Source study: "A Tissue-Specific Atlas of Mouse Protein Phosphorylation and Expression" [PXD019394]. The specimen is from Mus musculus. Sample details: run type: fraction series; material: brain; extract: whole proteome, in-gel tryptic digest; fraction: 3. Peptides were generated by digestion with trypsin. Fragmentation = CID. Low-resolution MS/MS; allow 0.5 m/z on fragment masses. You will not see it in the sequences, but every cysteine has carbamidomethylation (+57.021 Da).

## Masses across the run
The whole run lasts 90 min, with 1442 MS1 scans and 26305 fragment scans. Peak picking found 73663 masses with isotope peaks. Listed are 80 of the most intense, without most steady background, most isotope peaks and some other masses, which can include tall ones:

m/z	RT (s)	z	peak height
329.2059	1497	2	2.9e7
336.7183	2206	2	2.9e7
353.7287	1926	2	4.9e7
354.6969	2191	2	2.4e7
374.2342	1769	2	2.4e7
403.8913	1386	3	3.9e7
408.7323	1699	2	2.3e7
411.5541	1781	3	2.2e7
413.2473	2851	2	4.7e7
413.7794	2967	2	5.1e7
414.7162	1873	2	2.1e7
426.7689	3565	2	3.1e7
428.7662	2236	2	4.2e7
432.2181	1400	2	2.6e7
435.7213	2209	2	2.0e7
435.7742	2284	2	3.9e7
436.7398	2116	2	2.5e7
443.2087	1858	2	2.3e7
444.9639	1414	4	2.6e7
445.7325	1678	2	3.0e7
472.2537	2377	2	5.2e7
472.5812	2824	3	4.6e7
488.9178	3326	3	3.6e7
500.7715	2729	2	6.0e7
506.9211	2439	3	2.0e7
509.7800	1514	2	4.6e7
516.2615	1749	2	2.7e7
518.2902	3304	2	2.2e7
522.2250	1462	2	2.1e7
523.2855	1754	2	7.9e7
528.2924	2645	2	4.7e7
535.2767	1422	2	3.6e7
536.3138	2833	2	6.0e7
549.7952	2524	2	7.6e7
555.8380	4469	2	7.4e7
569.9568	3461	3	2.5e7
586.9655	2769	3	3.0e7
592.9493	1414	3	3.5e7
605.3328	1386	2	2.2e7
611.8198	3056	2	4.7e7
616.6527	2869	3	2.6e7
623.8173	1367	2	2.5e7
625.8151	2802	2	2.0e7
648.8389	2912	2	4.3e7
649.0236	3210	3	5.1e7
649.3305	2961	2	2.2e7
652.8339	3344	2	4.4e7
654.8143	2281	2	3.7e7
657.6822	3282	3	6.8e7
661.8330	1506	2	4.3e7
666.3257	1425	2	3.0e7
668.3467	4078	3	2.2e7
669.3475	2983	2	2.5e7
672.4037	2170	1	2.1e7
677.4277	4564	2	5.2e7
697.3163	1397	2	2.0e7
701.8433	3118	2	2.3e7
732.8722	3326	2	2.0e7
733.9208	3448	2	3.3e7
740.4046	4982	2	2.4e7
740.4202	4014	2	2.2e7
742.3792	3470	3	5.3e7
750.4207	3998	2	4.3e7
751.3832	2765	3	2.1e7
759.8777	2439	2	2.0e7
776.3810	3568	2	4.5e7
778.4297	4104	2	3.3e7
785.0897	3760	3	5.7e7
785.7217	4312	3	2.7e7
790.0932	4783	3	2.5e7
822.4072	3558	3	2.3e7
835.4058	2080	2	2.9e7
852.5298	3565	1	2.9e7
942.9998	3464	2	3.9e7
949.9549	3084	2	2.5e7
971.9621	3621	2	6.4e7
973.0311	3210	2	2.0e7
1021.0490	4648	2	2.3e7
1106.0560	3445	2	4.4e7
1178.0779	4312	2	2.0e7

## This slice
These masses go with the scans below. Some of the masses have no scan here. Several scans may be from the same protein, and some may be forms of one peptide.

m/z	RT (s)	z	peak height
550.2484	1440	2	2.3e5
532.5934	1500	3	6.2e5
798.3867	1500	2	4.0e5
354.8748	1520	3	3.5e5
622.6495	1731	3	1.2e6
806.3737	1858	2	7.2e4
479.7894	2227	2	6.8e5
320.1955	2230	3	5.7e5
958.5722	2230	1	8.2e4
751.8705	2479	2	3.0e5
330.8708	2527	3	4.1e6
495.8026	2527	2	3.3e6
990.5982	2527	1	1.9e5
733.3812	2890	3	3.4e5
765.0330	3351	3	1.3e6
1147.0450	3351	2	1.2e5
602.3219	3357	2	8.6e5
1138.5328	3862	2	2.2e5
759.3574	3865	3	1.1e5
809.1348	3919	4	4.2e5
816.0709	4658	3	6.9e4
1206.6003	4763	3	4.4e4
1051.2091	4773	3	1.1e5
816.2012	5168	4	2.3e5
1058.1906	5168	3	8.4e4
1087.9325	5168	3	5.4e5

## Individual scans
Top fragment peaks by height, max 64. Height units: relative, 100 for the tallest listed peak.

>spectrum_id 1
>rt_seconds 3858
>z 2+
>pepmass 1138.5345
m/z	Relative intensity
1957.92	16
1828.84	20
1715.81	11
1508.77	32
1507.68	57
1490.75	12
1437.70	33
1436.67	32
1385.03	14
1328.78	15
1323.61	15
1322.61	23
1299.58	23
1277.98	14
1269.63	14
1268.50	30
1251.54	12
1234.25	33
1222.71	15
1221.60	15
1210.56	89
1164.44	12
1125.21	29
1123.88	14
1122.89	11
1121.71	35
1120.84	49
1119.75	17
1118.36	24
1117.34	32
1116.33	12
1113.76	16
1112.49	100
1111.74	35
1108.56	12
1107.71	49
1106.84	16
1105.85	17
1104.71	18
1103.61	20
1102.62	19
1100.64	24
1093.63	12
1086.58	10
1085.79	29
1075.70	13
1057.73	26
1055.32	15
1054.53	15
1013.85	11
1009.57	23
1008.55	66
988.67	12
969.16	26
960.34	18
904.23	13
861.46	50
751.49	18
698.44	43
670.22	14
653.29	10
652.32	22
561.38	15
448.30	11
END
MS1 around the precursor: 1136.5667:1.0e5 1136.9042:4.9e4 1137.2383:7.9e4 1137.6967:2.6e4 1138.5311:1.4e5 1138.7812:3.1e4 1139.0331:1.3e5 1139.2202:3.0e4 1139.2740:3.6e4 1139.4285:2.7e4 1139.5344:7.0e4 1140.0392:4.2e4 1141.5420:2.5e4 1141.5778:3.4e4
Fragment annotation:
y4: 448.30
y5: 561.38
b6-H2O: 652.32
b6: 670.22
y6: 698.44
b7-H2O: 751.49
y7: 861.46
y17++: 969.16
y8: 1008.55
y8 isotope: 1009.57
b10: 1055.32
y9: 1107.71
y9 isotope: 1108.56
y10: 1221.60
b12-NH3: 1251.54
b12: 1268.50
b12 isotope: 1269.63
y11: 1322.61
y11 isotope: 1323.61
y12: 1436.67
y12 isotope: 1437.70
y13-NH3: 1490.75
y13: 1507.68
y13 isotope: 1508.77
b15: 1715.81
b16: 1828.84
b17: 1957.92
What it could be:
- (pyro)-QLDENSVANTNVFYHIEGSR 99%
Protein: Phosphatidylinositol 3,4,5-trisphosphate-dependent Rac exchanger 1 protein (Prex1, Q69ZK0)

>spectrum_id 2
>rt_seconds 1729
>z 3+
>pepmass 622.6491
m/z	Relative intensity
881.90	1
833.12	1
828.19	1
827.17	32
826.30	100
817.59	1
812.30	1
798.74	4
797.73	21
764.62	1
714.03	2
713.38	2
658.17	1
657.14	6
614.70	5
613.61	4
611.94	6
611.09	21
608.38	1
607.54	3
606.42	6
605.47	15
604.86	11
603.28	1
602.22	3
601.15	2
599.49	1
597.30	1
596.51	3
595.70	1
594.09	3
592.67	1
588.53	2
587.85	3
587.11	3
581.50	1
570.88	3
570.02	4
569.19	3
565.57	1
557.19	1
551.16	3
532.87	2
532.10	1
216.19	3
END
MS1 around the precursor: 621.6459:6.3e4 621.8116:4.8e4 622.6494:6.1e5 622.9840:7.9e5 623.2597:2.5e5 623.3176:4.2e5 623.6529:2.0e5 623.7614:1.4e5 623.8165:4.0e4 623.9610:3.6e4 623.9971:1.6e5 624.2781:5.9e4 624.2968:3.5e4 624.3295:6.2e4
Fragment annotation:
b2: 216.19
y16+++: 551.16
y5: 602.22
y5 isotope: 603.28
y12++: 657.14
y15++: 797.73
y16++: 826.30
What it could be:
- SQGPALTASQSVHEQPTK 90%
Protein: Traf2 and NCK-interacting protein kinase (Tnik, P83510)

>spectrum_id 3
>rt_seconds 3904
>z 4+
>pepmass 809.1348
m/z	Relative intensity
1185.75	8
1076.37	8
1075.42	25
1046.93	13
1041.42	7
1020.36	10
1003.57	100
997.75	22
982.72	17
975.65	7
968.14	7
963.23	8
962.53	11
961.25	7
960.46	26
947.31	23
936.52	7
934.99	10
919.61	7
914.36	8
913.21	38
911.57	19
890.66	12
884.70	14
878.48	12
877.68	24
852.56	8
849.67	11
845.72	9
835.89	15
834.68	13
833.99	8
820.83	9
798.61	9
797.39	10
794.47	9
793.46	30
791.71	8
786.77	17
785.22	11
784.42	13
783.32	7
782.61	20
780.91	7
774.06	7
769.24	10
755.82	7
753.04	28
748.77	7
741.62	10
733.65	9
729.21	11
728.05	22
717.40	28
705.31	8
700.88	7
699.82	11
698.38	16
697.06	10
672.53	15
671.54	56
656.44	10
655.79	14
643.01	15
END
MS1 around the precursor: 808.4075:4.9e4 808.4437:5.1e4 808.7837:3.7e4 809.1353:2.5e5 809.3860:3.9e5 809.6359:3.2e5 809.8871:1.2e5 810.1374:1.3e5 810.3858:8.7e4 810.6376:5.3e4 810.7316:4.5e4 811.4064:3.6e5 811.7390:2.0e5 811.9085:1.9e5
Fragment annotation:
y18++: 671.54
b21++: 1003.57
What it could be:
- AHTPTPGIYM(ox)GRPTHSGGGGGGGGGGGGGGGGGGRRR 90%
Protein: Transformer-2 protein homolog alpha (Tra2a, E9QP00)

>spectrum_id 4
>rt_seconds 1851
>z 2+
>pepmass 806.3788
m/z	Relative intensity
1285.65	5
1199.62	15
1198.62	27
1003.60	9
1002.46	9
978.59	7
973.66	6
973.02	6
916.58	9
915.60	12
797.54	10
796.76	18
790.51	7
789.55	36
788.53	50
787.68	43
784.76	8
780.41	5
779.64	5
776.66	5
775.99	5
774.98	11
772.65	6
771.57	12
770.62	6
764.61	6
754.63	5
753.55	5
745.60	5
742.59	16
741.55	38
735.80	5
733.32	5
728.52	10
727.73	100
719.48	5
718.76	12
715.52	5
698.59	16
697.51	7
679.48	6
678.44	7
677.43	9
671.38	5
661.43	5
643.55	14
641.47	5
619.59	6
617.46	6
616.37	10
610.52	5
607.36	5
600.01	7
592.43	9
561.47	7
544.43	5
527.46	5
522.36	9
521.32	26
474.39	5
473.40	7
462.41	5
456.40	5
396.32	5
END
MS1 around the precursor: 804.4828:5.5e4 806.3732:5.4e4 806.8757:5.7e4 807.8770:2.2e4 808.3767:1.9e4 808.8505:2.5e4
Fragment annotation:
b5-H2O: 396.32
y4: 456.40
b7-H2O: 592.43
y11++: 600.01
b7: 610.52
y5: 616.37
y12++: 643.55
b8: 697.51
y14++: 727.73
y8: 915.60
y8 isotope: 916.58
b11-H2O: 978.59
y9: 1002.46
y11: 1198.62
y11 isotope: 1199.62
y12: 1285.65
What it could be:
- ASPASPVSPSDCPSPR 99%
Protein: SAM and SH3 domain-containing protein 1 (Sash1, P59808)

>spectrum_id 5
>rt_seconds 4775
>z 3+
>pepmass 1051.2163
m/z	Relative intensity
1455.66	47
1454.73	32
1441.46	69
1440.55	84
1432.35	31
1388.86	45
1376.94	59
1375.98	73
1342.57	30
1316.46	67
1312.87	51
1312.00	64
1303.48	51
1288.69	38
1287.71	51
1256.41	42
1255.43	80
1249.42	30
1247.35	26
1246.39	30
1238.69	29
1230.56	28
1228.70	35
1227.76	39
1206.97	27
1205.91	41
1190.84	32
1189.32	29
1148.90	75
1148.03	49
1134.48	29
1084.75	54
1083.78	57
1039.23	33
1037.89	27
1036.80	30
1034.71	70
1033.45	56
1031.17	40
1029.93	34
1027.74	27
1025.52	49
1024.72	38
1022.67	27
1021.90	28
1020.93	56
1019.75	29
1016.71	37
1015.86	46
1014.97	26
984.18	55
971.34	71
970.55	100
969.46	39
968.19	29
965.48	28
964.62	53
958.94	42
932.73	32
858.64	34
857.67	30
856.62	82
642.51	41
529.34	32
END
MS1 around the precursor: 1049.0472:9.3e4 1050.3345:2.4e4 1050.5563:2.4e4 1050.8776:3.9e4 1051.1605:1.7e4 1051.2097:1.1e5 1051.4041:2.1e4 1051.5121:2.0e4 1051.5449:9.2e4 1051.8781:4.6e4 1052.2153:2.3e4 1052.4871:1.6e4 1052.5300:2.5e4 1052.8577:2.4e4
Fragment annotation:
y4: 529.34
y5: 642.51
y7: 856.62
y7 isotope: 857.67
y15++: 858.64
b17++: 932.73
y8: 969.46
y26+++: 970.55
b19++: 1034.71
y9: 1083.78
y21++: 1148.90
y10: 1230.56
b23-H2O++: 1246.39
b23++: 1255.43
y11: 1287.71
y11 isotope: 1288.69
b24++: 1312.00
b25++: 1375.98
y12: 1388.86
b26++: 1440.55
y26++: 1454.73
What it could be:
- IEPEWSITSGHTPLTITGFNLDVIQEPR picked at isotope +1 99%
Protein: Plexin-A2 (Plxna2, P70207)

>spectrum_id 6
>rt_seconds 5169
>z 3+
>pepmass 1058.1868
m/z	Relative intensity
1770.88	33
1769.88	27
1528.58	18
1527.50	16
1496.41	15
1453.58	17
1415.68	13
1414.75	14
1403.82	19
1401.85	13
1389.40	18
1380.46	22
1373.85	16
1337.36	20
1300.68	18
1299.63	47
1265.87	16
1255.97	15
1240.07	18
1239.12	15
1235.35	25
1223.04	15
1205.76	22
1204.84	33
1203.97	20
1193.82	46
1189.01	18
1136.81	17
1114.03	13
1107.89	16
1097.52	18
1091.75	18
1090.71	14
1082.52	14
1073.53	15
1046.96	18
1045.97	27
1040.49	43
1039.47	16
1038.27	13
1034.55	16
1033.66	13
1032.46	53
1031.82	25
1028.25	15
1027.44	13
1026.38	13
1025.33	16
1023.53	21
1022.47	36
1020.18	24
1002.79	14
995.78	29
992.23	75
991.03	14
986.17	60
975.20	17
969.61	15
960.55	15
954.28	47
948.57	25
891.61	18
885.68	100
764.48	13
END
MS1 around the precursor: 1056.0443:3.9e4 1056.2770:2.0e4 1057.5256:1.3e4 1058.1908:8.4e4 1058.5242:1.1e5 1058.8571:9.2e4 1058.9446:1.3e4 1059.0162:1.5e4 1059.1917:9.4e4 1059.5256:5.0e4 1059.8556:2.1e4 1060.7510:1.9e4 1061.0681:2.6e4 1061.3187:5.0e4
Fragment annotation:
b16++: 885.68
y8: 891.61
b9: 969.61
y12: 1193.82
b12: 1299.63
b12 isotope: 1300.68
b27-H2O++: 1380.46
b27++: 1389.40
y14: 1403.82
b13: 1414.75
b13 isotope: 1415.68
b29++: 1496.41
b16: 1769.88
b16 isotope: 1770.88
What it could be:
- APVPIDDNFCGLDINQPLGGSTPVEGLTLY 90%
Protein: Plexin-A2 (Plxna2, P70207)

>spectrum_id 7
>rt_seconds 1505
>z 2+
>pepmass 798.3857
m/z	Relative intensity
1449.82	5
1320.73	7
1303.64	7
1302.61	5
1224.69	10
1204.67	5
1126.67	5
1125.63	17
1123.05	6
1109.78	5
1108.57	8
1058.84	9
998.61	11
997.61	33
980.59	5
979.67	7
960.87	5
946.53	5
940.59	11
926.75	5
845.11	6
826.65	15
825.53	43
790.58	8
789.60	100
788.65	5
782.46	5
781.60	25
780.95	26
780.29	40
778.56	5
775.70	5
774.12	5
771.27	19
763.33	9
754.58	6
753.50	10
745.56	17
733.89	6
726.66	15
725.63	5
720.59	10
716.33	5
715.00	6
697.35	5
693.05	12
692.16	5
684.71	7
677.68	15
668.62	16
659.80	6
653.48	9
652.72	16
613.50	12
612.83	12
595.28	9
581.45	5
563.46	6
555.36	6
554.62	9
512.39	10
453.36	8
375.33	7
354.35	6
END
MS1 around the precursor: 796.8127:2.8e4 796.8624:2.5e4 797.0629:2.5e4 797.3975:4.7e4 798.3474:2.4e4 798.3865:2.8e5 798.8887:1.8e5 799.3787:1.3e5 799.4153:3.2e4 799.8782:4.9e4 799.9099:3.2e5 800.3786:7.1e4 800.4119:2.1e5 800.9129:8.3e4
Fragment annotation:
b3-H2O: 354.35
y3: 375.33
b4-H2O: 453.36
y4: 512.39
y10++: 563.46
b5-H2O: 581.45
y11++: 612.83
y12-H2O++: 668.62
y12++: 677.68
y13++: 733.89
b7-H2O: 753.50
b7-H2O isotope: 754.58
precursor-H2O++: 789.60
y7: 825.53
y7 isotope: 826.65
y8: 940.59
y9-H2O: 979.67
y9: 997.61
y9 isotope: 998.61
y10-NH3: 1108.57
y10: 1125.63
y10 isotope: 1126.67
b11-NH3: 1204.67
y11: 1224.69
b12-H2O: 1302.61
b12-NH3: 1303.64
b12: 1320.73
What it could be:
- ELEVQGN(deam)GQQHVEK 98%
Protein: Plexin-A2 (Plxna2, P70207)

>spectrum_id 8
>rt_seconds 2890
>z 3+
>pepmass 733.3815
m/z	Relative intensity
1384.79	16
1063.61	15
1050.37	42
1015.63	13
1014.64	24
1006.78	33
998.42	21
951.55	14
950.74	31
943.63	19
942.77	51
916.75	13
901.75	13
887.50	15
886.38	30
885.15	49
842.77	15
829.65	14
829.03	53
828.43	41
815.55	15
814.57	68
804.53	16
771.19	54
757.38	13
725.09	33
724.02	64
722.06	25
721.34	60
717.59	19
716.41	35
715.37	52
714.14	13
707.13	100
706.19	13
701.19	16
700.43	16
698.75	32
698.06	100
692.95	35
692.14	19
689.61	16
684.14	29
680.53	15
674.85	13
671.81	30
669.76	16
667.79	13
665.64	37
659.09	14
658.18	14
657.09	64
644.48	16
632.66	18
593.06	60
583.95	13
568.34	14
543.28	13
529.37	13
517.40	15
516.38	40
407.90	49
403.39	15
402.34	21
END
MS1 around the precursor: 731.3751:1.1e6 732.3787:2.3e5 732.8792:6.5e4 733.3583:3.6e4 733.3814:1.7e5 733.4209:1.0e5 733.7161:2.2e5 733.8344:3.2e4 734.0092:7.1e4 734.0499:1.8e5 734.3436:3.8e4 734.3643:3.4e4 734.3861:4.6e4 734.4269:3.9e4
Fragment annotation:
y7++: 407.90
y4: 529.37
b5: 543.28
y11++: 593.06
y12++: 657.09
b13++: 692.95
y6-NH3 or y19+++: 700.43
y13++: 721.34
b7: 757.38
y14++: 771.19
y7: 814.57
y7 isotope: 815.55
y15++: 828.43
y16++: 885.15
y8: 901.75
y17++: 942.77
y18++: 1006.78
b9: 1014.64
b9 isotope: 1015.63
y19++: 1050.37
b13: 1384.79
What it could be:
- VSQDLDVEKPDASPTSLQLR 99%
Protein: SAM and SH3 domain-containing protein 1 (Sash1, P59808)

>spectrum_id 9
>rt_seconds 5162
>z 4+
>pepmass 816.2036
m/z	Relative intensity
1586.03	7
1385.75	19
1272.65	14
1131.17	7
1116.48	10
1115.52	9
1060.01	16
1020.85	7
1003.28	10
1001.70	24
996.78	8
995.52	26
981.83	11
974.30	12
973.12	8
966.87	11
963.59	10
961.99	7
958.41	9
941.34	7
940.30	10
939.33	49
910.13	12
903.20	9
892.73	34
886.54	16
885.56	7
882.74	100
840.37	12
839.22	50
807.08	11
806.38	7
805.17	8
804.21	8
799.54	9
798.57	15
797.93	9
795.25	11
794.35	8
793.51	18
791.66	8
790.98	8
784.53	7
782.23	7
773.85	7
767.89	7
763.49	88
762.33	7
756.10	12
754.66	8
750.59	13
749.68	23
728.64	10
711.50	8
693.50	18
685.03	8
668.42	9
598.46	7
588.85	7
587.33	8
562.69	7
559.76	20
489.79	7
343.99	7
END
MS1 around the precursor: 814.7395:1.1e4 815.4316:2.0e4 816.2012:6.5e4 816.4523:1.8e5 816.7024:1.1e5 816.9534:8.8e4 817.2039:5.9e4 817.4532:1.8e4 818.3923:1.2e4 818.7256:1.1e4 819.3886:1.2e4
Fragment annotation:
y16+++: 559.76
b4: 587.33
y17+++: 588.85
y11++: 598.46
b11++: 693.50
y13++: 711.50
b13++: 793.51
b6: 798.57
b6 isotope: 799.54
y16++: 839.22
y17++: 882.74
b15++ or y25+++: 892.73
y18++: 939.33
y19++ or y27-H2O+++: 995.52
b8: 996.78
y20++: 1060.01
a9: 1115.52
b10: 1272.65
b11: 1385.75
b13: 1586.03
What it could be:
- FIYYPNPTFELLSPTGILDQKPGSPIILK 90%
Protein: Plexin-A2 (Plxna2, P70207)

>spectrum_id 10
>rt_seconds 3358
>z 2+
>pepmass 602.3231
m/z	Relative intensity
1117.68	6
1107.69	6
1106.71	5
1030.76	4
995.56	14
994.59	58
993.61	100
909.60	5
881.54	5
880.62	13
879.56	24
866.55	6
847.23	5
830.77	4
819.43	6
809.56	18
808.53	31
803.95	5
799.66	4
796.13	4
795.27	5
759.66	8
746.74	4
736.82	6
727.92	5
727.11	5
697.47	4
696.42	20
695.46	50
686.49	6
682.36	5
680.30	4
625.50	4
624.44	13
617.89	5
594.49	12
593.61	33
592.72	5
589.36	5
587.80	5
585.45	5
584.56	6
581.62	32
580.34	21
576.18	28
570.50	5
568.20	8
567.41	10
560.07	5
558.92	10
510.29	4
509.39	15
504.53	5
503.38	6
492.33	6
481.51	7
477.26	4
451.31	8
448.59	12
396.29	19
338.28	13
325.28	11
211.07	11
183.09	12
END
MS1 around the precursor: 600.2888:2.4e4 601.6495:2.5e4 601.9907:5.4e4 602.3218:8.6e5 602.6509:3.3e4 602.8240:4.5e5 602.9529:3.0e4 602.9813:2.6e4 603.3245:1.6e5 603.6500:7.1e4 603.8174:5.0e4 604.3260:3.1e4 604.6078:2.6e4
Fragment annotation:
a2: 183.09
b3: 325.28
y2: 338.28
b4: 396.29
y3: 451.31
b5-NH3: 492.33
b5: 509.39
b5 isotope: 510.29
y4: 580.34
precursor-H2O++: 593.61
b6: 624.44
b6 isotope: 625.50
y5: 695.46
y5 isotope: 696.42
y6: 808.53
y6 isotope: 809.56
b8: 866.55
y7: 879.56
y7 isotope: 880.62
y8: 993.61
y8 isotope: 994.59
y9: 1106.71
What it could be:
- PINALDELYR 85%
- PLNALDELYR 10%
Leucine and isoleucine cannot be told apart here.
Protein: Phosphatidylinositol 3,4,5-trisphosphate-dependent Rac exchanger 1 protein (Prex1, Q69ZK0) (or a close relative)

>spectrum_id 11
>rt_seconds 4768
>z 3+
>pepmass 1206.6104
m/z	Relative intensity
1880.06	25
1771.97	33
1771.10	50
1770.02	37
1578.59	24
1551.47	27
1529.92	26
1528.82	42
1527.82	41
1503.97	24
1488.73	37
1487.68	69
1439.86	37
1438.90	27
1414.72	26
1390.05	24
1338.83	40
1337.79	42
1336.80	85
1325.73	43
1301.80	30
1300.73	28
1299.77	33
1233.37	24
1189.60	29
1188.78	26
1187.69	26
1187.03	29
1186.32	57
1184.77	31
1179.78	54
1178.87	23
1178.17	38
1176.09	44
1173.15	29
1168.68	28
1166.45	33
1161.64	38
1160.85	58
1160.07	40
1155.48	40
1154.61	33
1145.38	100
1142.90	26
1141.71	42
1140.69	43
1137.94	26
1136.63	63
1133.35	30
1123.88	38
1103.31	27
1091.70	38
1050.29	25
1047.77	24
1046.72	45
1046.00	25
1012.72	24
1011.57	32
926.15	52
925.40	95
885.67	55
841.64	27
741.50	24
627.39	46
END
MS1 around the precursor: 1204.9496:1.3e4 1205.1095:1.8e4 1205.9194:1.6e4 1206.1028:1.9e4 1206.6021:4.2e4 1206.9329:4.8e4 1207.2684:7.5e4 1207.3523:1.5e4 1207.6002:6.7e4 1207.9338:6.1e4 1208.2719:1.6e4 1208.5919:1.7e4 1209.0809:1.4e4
Compared with scan 6, the neutral mass is about 445.27 Da heavier. Recurring here: scan 6's b12, b13 and b16. Shifted by that mass: that scan's y8 to 1336.80 (y12 here).
Fragment annotation:
y5: 627.39
y7: 841.64
y18++: 925.40
y9: 1011.57
y9 isotope: 1012.72
y20++: 1046.00
y10: 1140.69
y22++: 1160.07
b11-H2O: 1168.68
b12: 1299.77
b12 isotope: 1300.73
y12: 1336.80
y12 isotope: 1337.79
b13: 1414.72
b28++: 1439.86
b14: 1527.82
b14 isotope: 1528.82
b16: 1770.02
b16 isotope: 1771.10
What it could be:
- APVPIDDNFCGLDINQPLGGSTPVEGLTLYTTSR 90%
Protein: Plexin-A2 (Plxna2, P70207)

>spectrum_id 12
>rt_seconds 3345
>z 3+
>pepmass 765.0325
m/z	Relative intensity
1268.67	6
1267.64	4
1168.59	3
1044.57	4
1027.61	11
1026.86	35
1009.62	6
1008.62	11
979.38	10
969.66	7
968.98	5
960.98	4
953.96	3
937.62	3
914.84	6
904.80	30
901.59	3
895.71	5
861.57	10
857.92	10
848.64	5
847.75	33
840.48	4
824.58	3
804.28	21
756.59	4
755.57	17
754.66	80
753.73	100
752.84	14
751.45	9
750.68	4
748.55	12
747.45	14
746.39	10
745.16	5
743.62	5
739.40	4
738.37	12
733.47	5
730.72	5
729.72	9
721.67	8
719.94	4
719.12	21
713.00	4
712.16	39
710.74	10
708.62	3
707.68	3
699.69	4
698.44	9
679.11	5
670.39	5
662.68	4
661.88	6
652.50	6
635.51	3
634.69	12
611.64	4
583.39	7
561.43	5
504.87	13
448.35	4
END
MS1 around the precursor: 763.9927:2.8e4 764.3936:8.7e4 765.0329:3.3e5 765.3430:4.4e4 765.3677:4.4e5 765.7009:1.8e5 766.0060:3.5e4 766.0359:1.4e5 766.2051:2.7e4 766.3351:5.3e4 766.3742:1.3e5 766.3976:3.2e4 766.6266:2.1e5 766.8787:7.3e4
Compared with scan 1, this peptide measures about 17.02 Da heavier. The peaks in common include that scan's y4, y5, y6, y7, y8 and y17++.
Fragment annotation:
y4: 448.35
y8++: 504.87
y5: 561.43
b5-NH3: 583.39
y10++: 611.64
b12-H2O++: 634.69
y11++: 661.88
b6-NH3: 670.39
y6: 698.44
y12++: 719.12
y14++: 804.28
b8-NH3: 840.48
y15++: 847.75
b15-H2O++: 857.92
y7: 861.57
y16++: 904.80
y17++: 968.98
y8: 1008.62
y8 isotope: 1009.62
y18++: 1026.86
b11-H2O: 1168.59
b12-H2O: 1267.64
What it could be:
- QLDENSVANTNVFYHIEGSR 99%
Protein: Phosphatidylinositol 3,4,5-trisphosphate-dependent Rac exchanger 1 protein (Prex1, Q69ZK0)

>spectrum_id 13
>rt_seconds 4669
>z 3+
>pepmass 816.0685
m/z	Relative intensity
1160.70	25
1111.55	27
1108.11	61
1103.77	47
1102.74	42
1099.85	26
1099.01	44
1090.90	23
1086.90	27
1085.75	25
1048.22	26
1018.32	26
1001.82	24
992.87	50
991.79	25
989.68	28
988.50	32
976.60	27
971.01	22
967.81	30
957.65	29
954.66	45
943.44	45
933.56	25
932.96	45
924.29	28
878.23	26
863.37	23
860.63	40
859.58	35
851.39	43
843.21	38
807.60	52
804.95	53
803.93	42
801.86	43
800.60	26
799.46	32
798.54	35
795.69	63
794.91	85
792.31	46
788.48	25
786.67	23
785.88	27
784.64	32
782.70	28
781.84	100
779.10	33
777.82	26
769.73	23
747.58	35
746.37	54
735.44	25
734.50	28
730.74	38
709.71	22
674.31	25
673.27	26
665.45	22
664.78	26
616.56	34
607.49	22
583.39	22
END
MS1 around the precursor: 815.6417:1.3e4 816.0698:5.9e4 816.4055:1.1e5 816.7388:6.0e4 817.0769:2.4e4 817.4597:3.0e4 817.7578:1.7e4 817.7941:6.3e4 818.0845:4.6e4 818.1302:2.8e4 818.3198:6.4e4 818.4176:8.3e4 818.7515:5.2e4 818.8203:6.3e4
Fragment annotation:
y5: 583.39
b11-H2O++: 607.49
b11++: 616.56
b12++: 673.27
y6: 746.37
b15++: 851.39
y7: 859.58
y8: 988.50
y19++: 1099.01
y9: 1102.74
b10: 1160.70
What it could be:
- LHATEFNM(ox)LSALNEIYSYVSK 90%
Protein: Plexin-A2 (Plxna2, P70207)

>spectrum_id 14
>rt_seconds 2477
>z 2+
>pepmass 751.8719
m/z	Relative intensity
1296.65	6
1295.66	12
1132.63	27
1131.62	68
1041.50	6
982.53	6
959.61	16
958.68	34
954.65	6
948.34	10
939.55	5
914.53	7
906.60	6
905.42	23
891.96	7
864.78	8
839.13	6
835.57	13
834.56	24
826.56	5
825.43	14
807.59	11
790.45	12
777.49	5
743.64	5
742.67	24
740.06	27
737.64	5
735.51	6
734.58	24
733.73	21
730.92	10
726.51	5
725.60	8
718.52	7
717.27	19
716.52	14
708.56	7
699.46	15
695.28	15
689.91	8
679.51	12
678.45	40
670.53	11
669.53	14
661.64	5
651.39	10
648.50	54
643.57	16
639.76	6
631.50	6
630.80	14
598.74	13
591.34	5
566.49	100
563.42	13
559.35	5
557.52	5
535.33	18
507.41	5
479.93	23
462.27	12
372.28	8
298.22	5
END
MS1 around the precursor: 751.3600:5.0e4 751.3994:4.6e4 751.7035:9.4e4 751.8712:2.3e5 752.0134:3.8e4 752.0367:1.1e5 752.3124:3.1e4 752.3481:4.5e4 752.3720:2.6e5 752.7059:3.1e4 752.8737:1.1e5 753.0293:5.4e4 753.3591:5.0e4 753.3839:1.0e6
Fragment annotation:
b3: 372.28
y4: 462.27
y11++: 566.49
y5: 591.34
y12++: 630.80
b6-H2O: 651.39
y6: 678.45
y6 isotope: 679.51
y7: 777.49
b8: 825.43
b8 isotope: 826.56
y8: 834.56
y8 isotope: 835.57
y9: 905.42
y9 isotope: 906.60
b10: 1041.50
y11: 1131.62
y11 isotope: 1132.63
What it could be:
- ELEPEAGVSESISR 99%
Protein: SAM and SH3 domain-containing protein 1 (Sash1, P59808)

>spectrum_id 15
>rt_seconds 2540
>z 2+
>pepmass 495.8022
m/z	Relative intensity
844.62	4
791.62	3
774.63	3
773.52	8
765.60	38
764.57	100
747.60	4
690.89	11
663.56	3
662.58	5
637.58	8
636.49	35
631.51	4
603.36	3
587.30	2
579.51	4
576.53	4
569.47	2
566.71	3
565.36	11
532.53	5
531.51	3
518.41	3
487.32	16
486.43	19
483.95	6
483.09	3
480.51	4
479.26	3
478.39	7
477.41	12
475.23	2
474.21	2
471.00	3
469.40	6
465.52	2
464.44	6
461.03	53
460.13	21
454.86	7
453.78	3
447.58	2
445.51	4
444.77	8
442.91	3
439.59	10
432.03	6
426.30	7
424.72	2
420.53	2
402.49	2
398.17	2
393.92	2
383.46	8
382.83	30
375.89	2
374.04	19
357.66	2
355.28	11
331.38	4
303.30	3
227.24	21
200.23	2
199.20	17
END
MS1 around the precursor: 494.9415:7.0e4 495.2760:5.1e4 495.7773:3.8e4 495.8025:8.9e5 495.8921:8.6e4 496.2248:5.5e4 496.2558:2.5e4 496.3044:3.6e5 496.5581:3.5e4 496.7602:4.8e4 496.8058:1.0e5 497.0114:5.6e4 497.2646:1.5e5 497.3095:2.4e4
Fragment annotation:
a2: 199.20
b2: 227.24
y3: 331.38
b3: 355.28
y7++: 382.83
b4: 426.30
y8++: 439.59
a5: 469.40
y4-NH3: 477.41
y5: 565.36
y6: 636.49
y6 isotope: 637.58
y7: 764.57
y7 isotope: 765.60
b7: 773.52
b7 isotope: 774.63
b8: 844.62
What it could be:
- LLQAAYLAK 99%
Protein: Plexin-A2 (Plxna2, P70207)

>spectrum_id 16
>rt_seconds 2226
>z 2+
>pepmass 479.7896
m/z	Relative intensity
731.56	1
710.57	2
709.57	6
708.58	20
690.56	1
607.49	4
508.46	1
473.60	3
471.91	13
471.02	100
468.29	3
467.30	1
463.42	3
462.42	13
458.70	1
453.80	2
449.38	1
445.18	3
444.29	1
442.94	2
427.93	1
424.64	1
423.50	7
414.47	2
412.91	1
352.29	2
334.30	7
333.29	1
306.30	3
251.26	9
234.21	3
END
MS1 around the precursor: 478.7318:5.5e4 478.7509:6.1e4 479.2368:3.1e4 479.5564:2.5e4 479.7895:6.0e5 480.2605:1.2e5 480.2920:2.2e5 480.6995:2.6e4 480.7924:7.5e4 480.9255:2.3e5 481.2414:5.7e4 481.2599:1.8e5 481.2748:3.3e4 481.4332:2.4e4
Fragment annotation:
b2: 251.26
b3-H2O: 334.30
b3: 352.29
precursor-H2O++: 471.02
y5: 607.49
y6: 708.58
y6 isotope: 709.57
What it could be:
- LHTVLFTK 99%
Protein: Phosphatidylinositol 3,4,5-trisphosphate-dependent Rac exchanger 1 protein (Prex1, Q69ZK0)

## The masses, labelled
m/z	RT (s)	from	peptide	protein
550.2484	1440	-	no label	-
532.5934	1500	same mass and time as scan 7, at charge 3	ELEVQGN(deam)GQQHVEK	Plxna2
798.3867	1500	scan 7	ELEVQGN(deam)GQQHVEK	Plxna2
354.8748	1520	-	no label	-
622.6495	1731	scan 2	SQGPALTASQSVHEQPTK	Tnik
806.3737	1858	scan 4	ASPASPVSPSDCPSPR	Sash1
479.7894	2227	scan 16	LHTVLFTK	Prex1
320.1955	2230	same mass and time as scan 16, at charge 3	LHTVLFTK	Prex1
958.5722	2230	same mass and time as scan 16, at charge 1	LHTVLFTK	Prex1
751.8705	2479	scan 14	ELEPEAGVSESISR	Sash1
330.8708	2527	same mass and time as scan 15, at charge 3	LLQAAYLAK	Plxna2
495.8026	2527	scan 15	LLQAAYLAK	Plxna2
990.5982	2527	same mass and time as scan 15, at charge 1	LLQAAYLAK	Plxna2
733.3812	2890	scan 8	VSQDLDVEKPDASPTSLQLR	Sash1
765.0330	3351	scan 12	QLDENSVANTNVFYHIEGSR	Prex1
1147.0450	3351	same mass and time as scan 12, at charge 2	QLDENSVANTNVFYHIEGSR	Prex1
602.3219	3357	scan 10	PINALDELYR	Prex1 (or a close relative)
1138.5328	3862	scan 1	(pyro)-QLDENSVANTNVFYHIEGSR	Prex1
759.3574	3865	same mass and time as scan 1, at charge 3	(pyro)-QLDENSVANTNVFYHIEGSR	Prex1
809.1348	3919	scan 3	AHTPTPGIYM(ox)GRPTHSGGGGGGGGGGGGGGGGGGRRR	Tra2a
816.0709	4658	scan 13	LHATEFNM(ox)LSALNEIYSYVSK	Plxna2
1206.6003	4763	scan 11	APVPIDDNFCGLDINQPLGGSTPVEGLTLYTTSR	Plxna2
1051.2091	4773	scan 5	IEPEWSITSGHTPLTITGFNLDVIQEPR picked at isotope +1	Plxna2
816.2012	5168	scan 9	FIYYPNPTFELLSPTGILDQKPGSPIILK	Plxna2
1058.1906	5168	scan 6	APVPIDDNFCGLDINQPLGGSTPVEGLTLY	Plxna2
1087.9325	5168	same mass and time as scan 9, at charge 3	FIYYPNPTFELLSPTGILDQKPGSPIILK	Plxna2

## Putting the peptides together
- Scans 1, 10, 12 and 16: 3 peptides of Phosphatidylinositol 3,4,5-trisphosphate-dependent Rac exchanger 1 protein (Prex1, Q69ZK0). These scans cover residues 1406-1425, 1454-1461 and 1526-1535 of its 1650 residues. 1 of the peptides could also come from a close relative.
- Scans 4, 8 and 14: 3 peptides of SAM and SH3 domain-containing protein 1 (Sash1, P59808). These scans cover residues 23-36, 82-101 and 1007-1022 of its 1230 residues.
- Scans 5, 6, 7, 9, 11, 13 and 15: 7 peptides of Plexin-A2 (Plxna2, P70207). These scans cover residues 309-317, 396-429, 1046-1073, 1137-1165, 1337-1350 and 1839-1859 of its 1894 residues.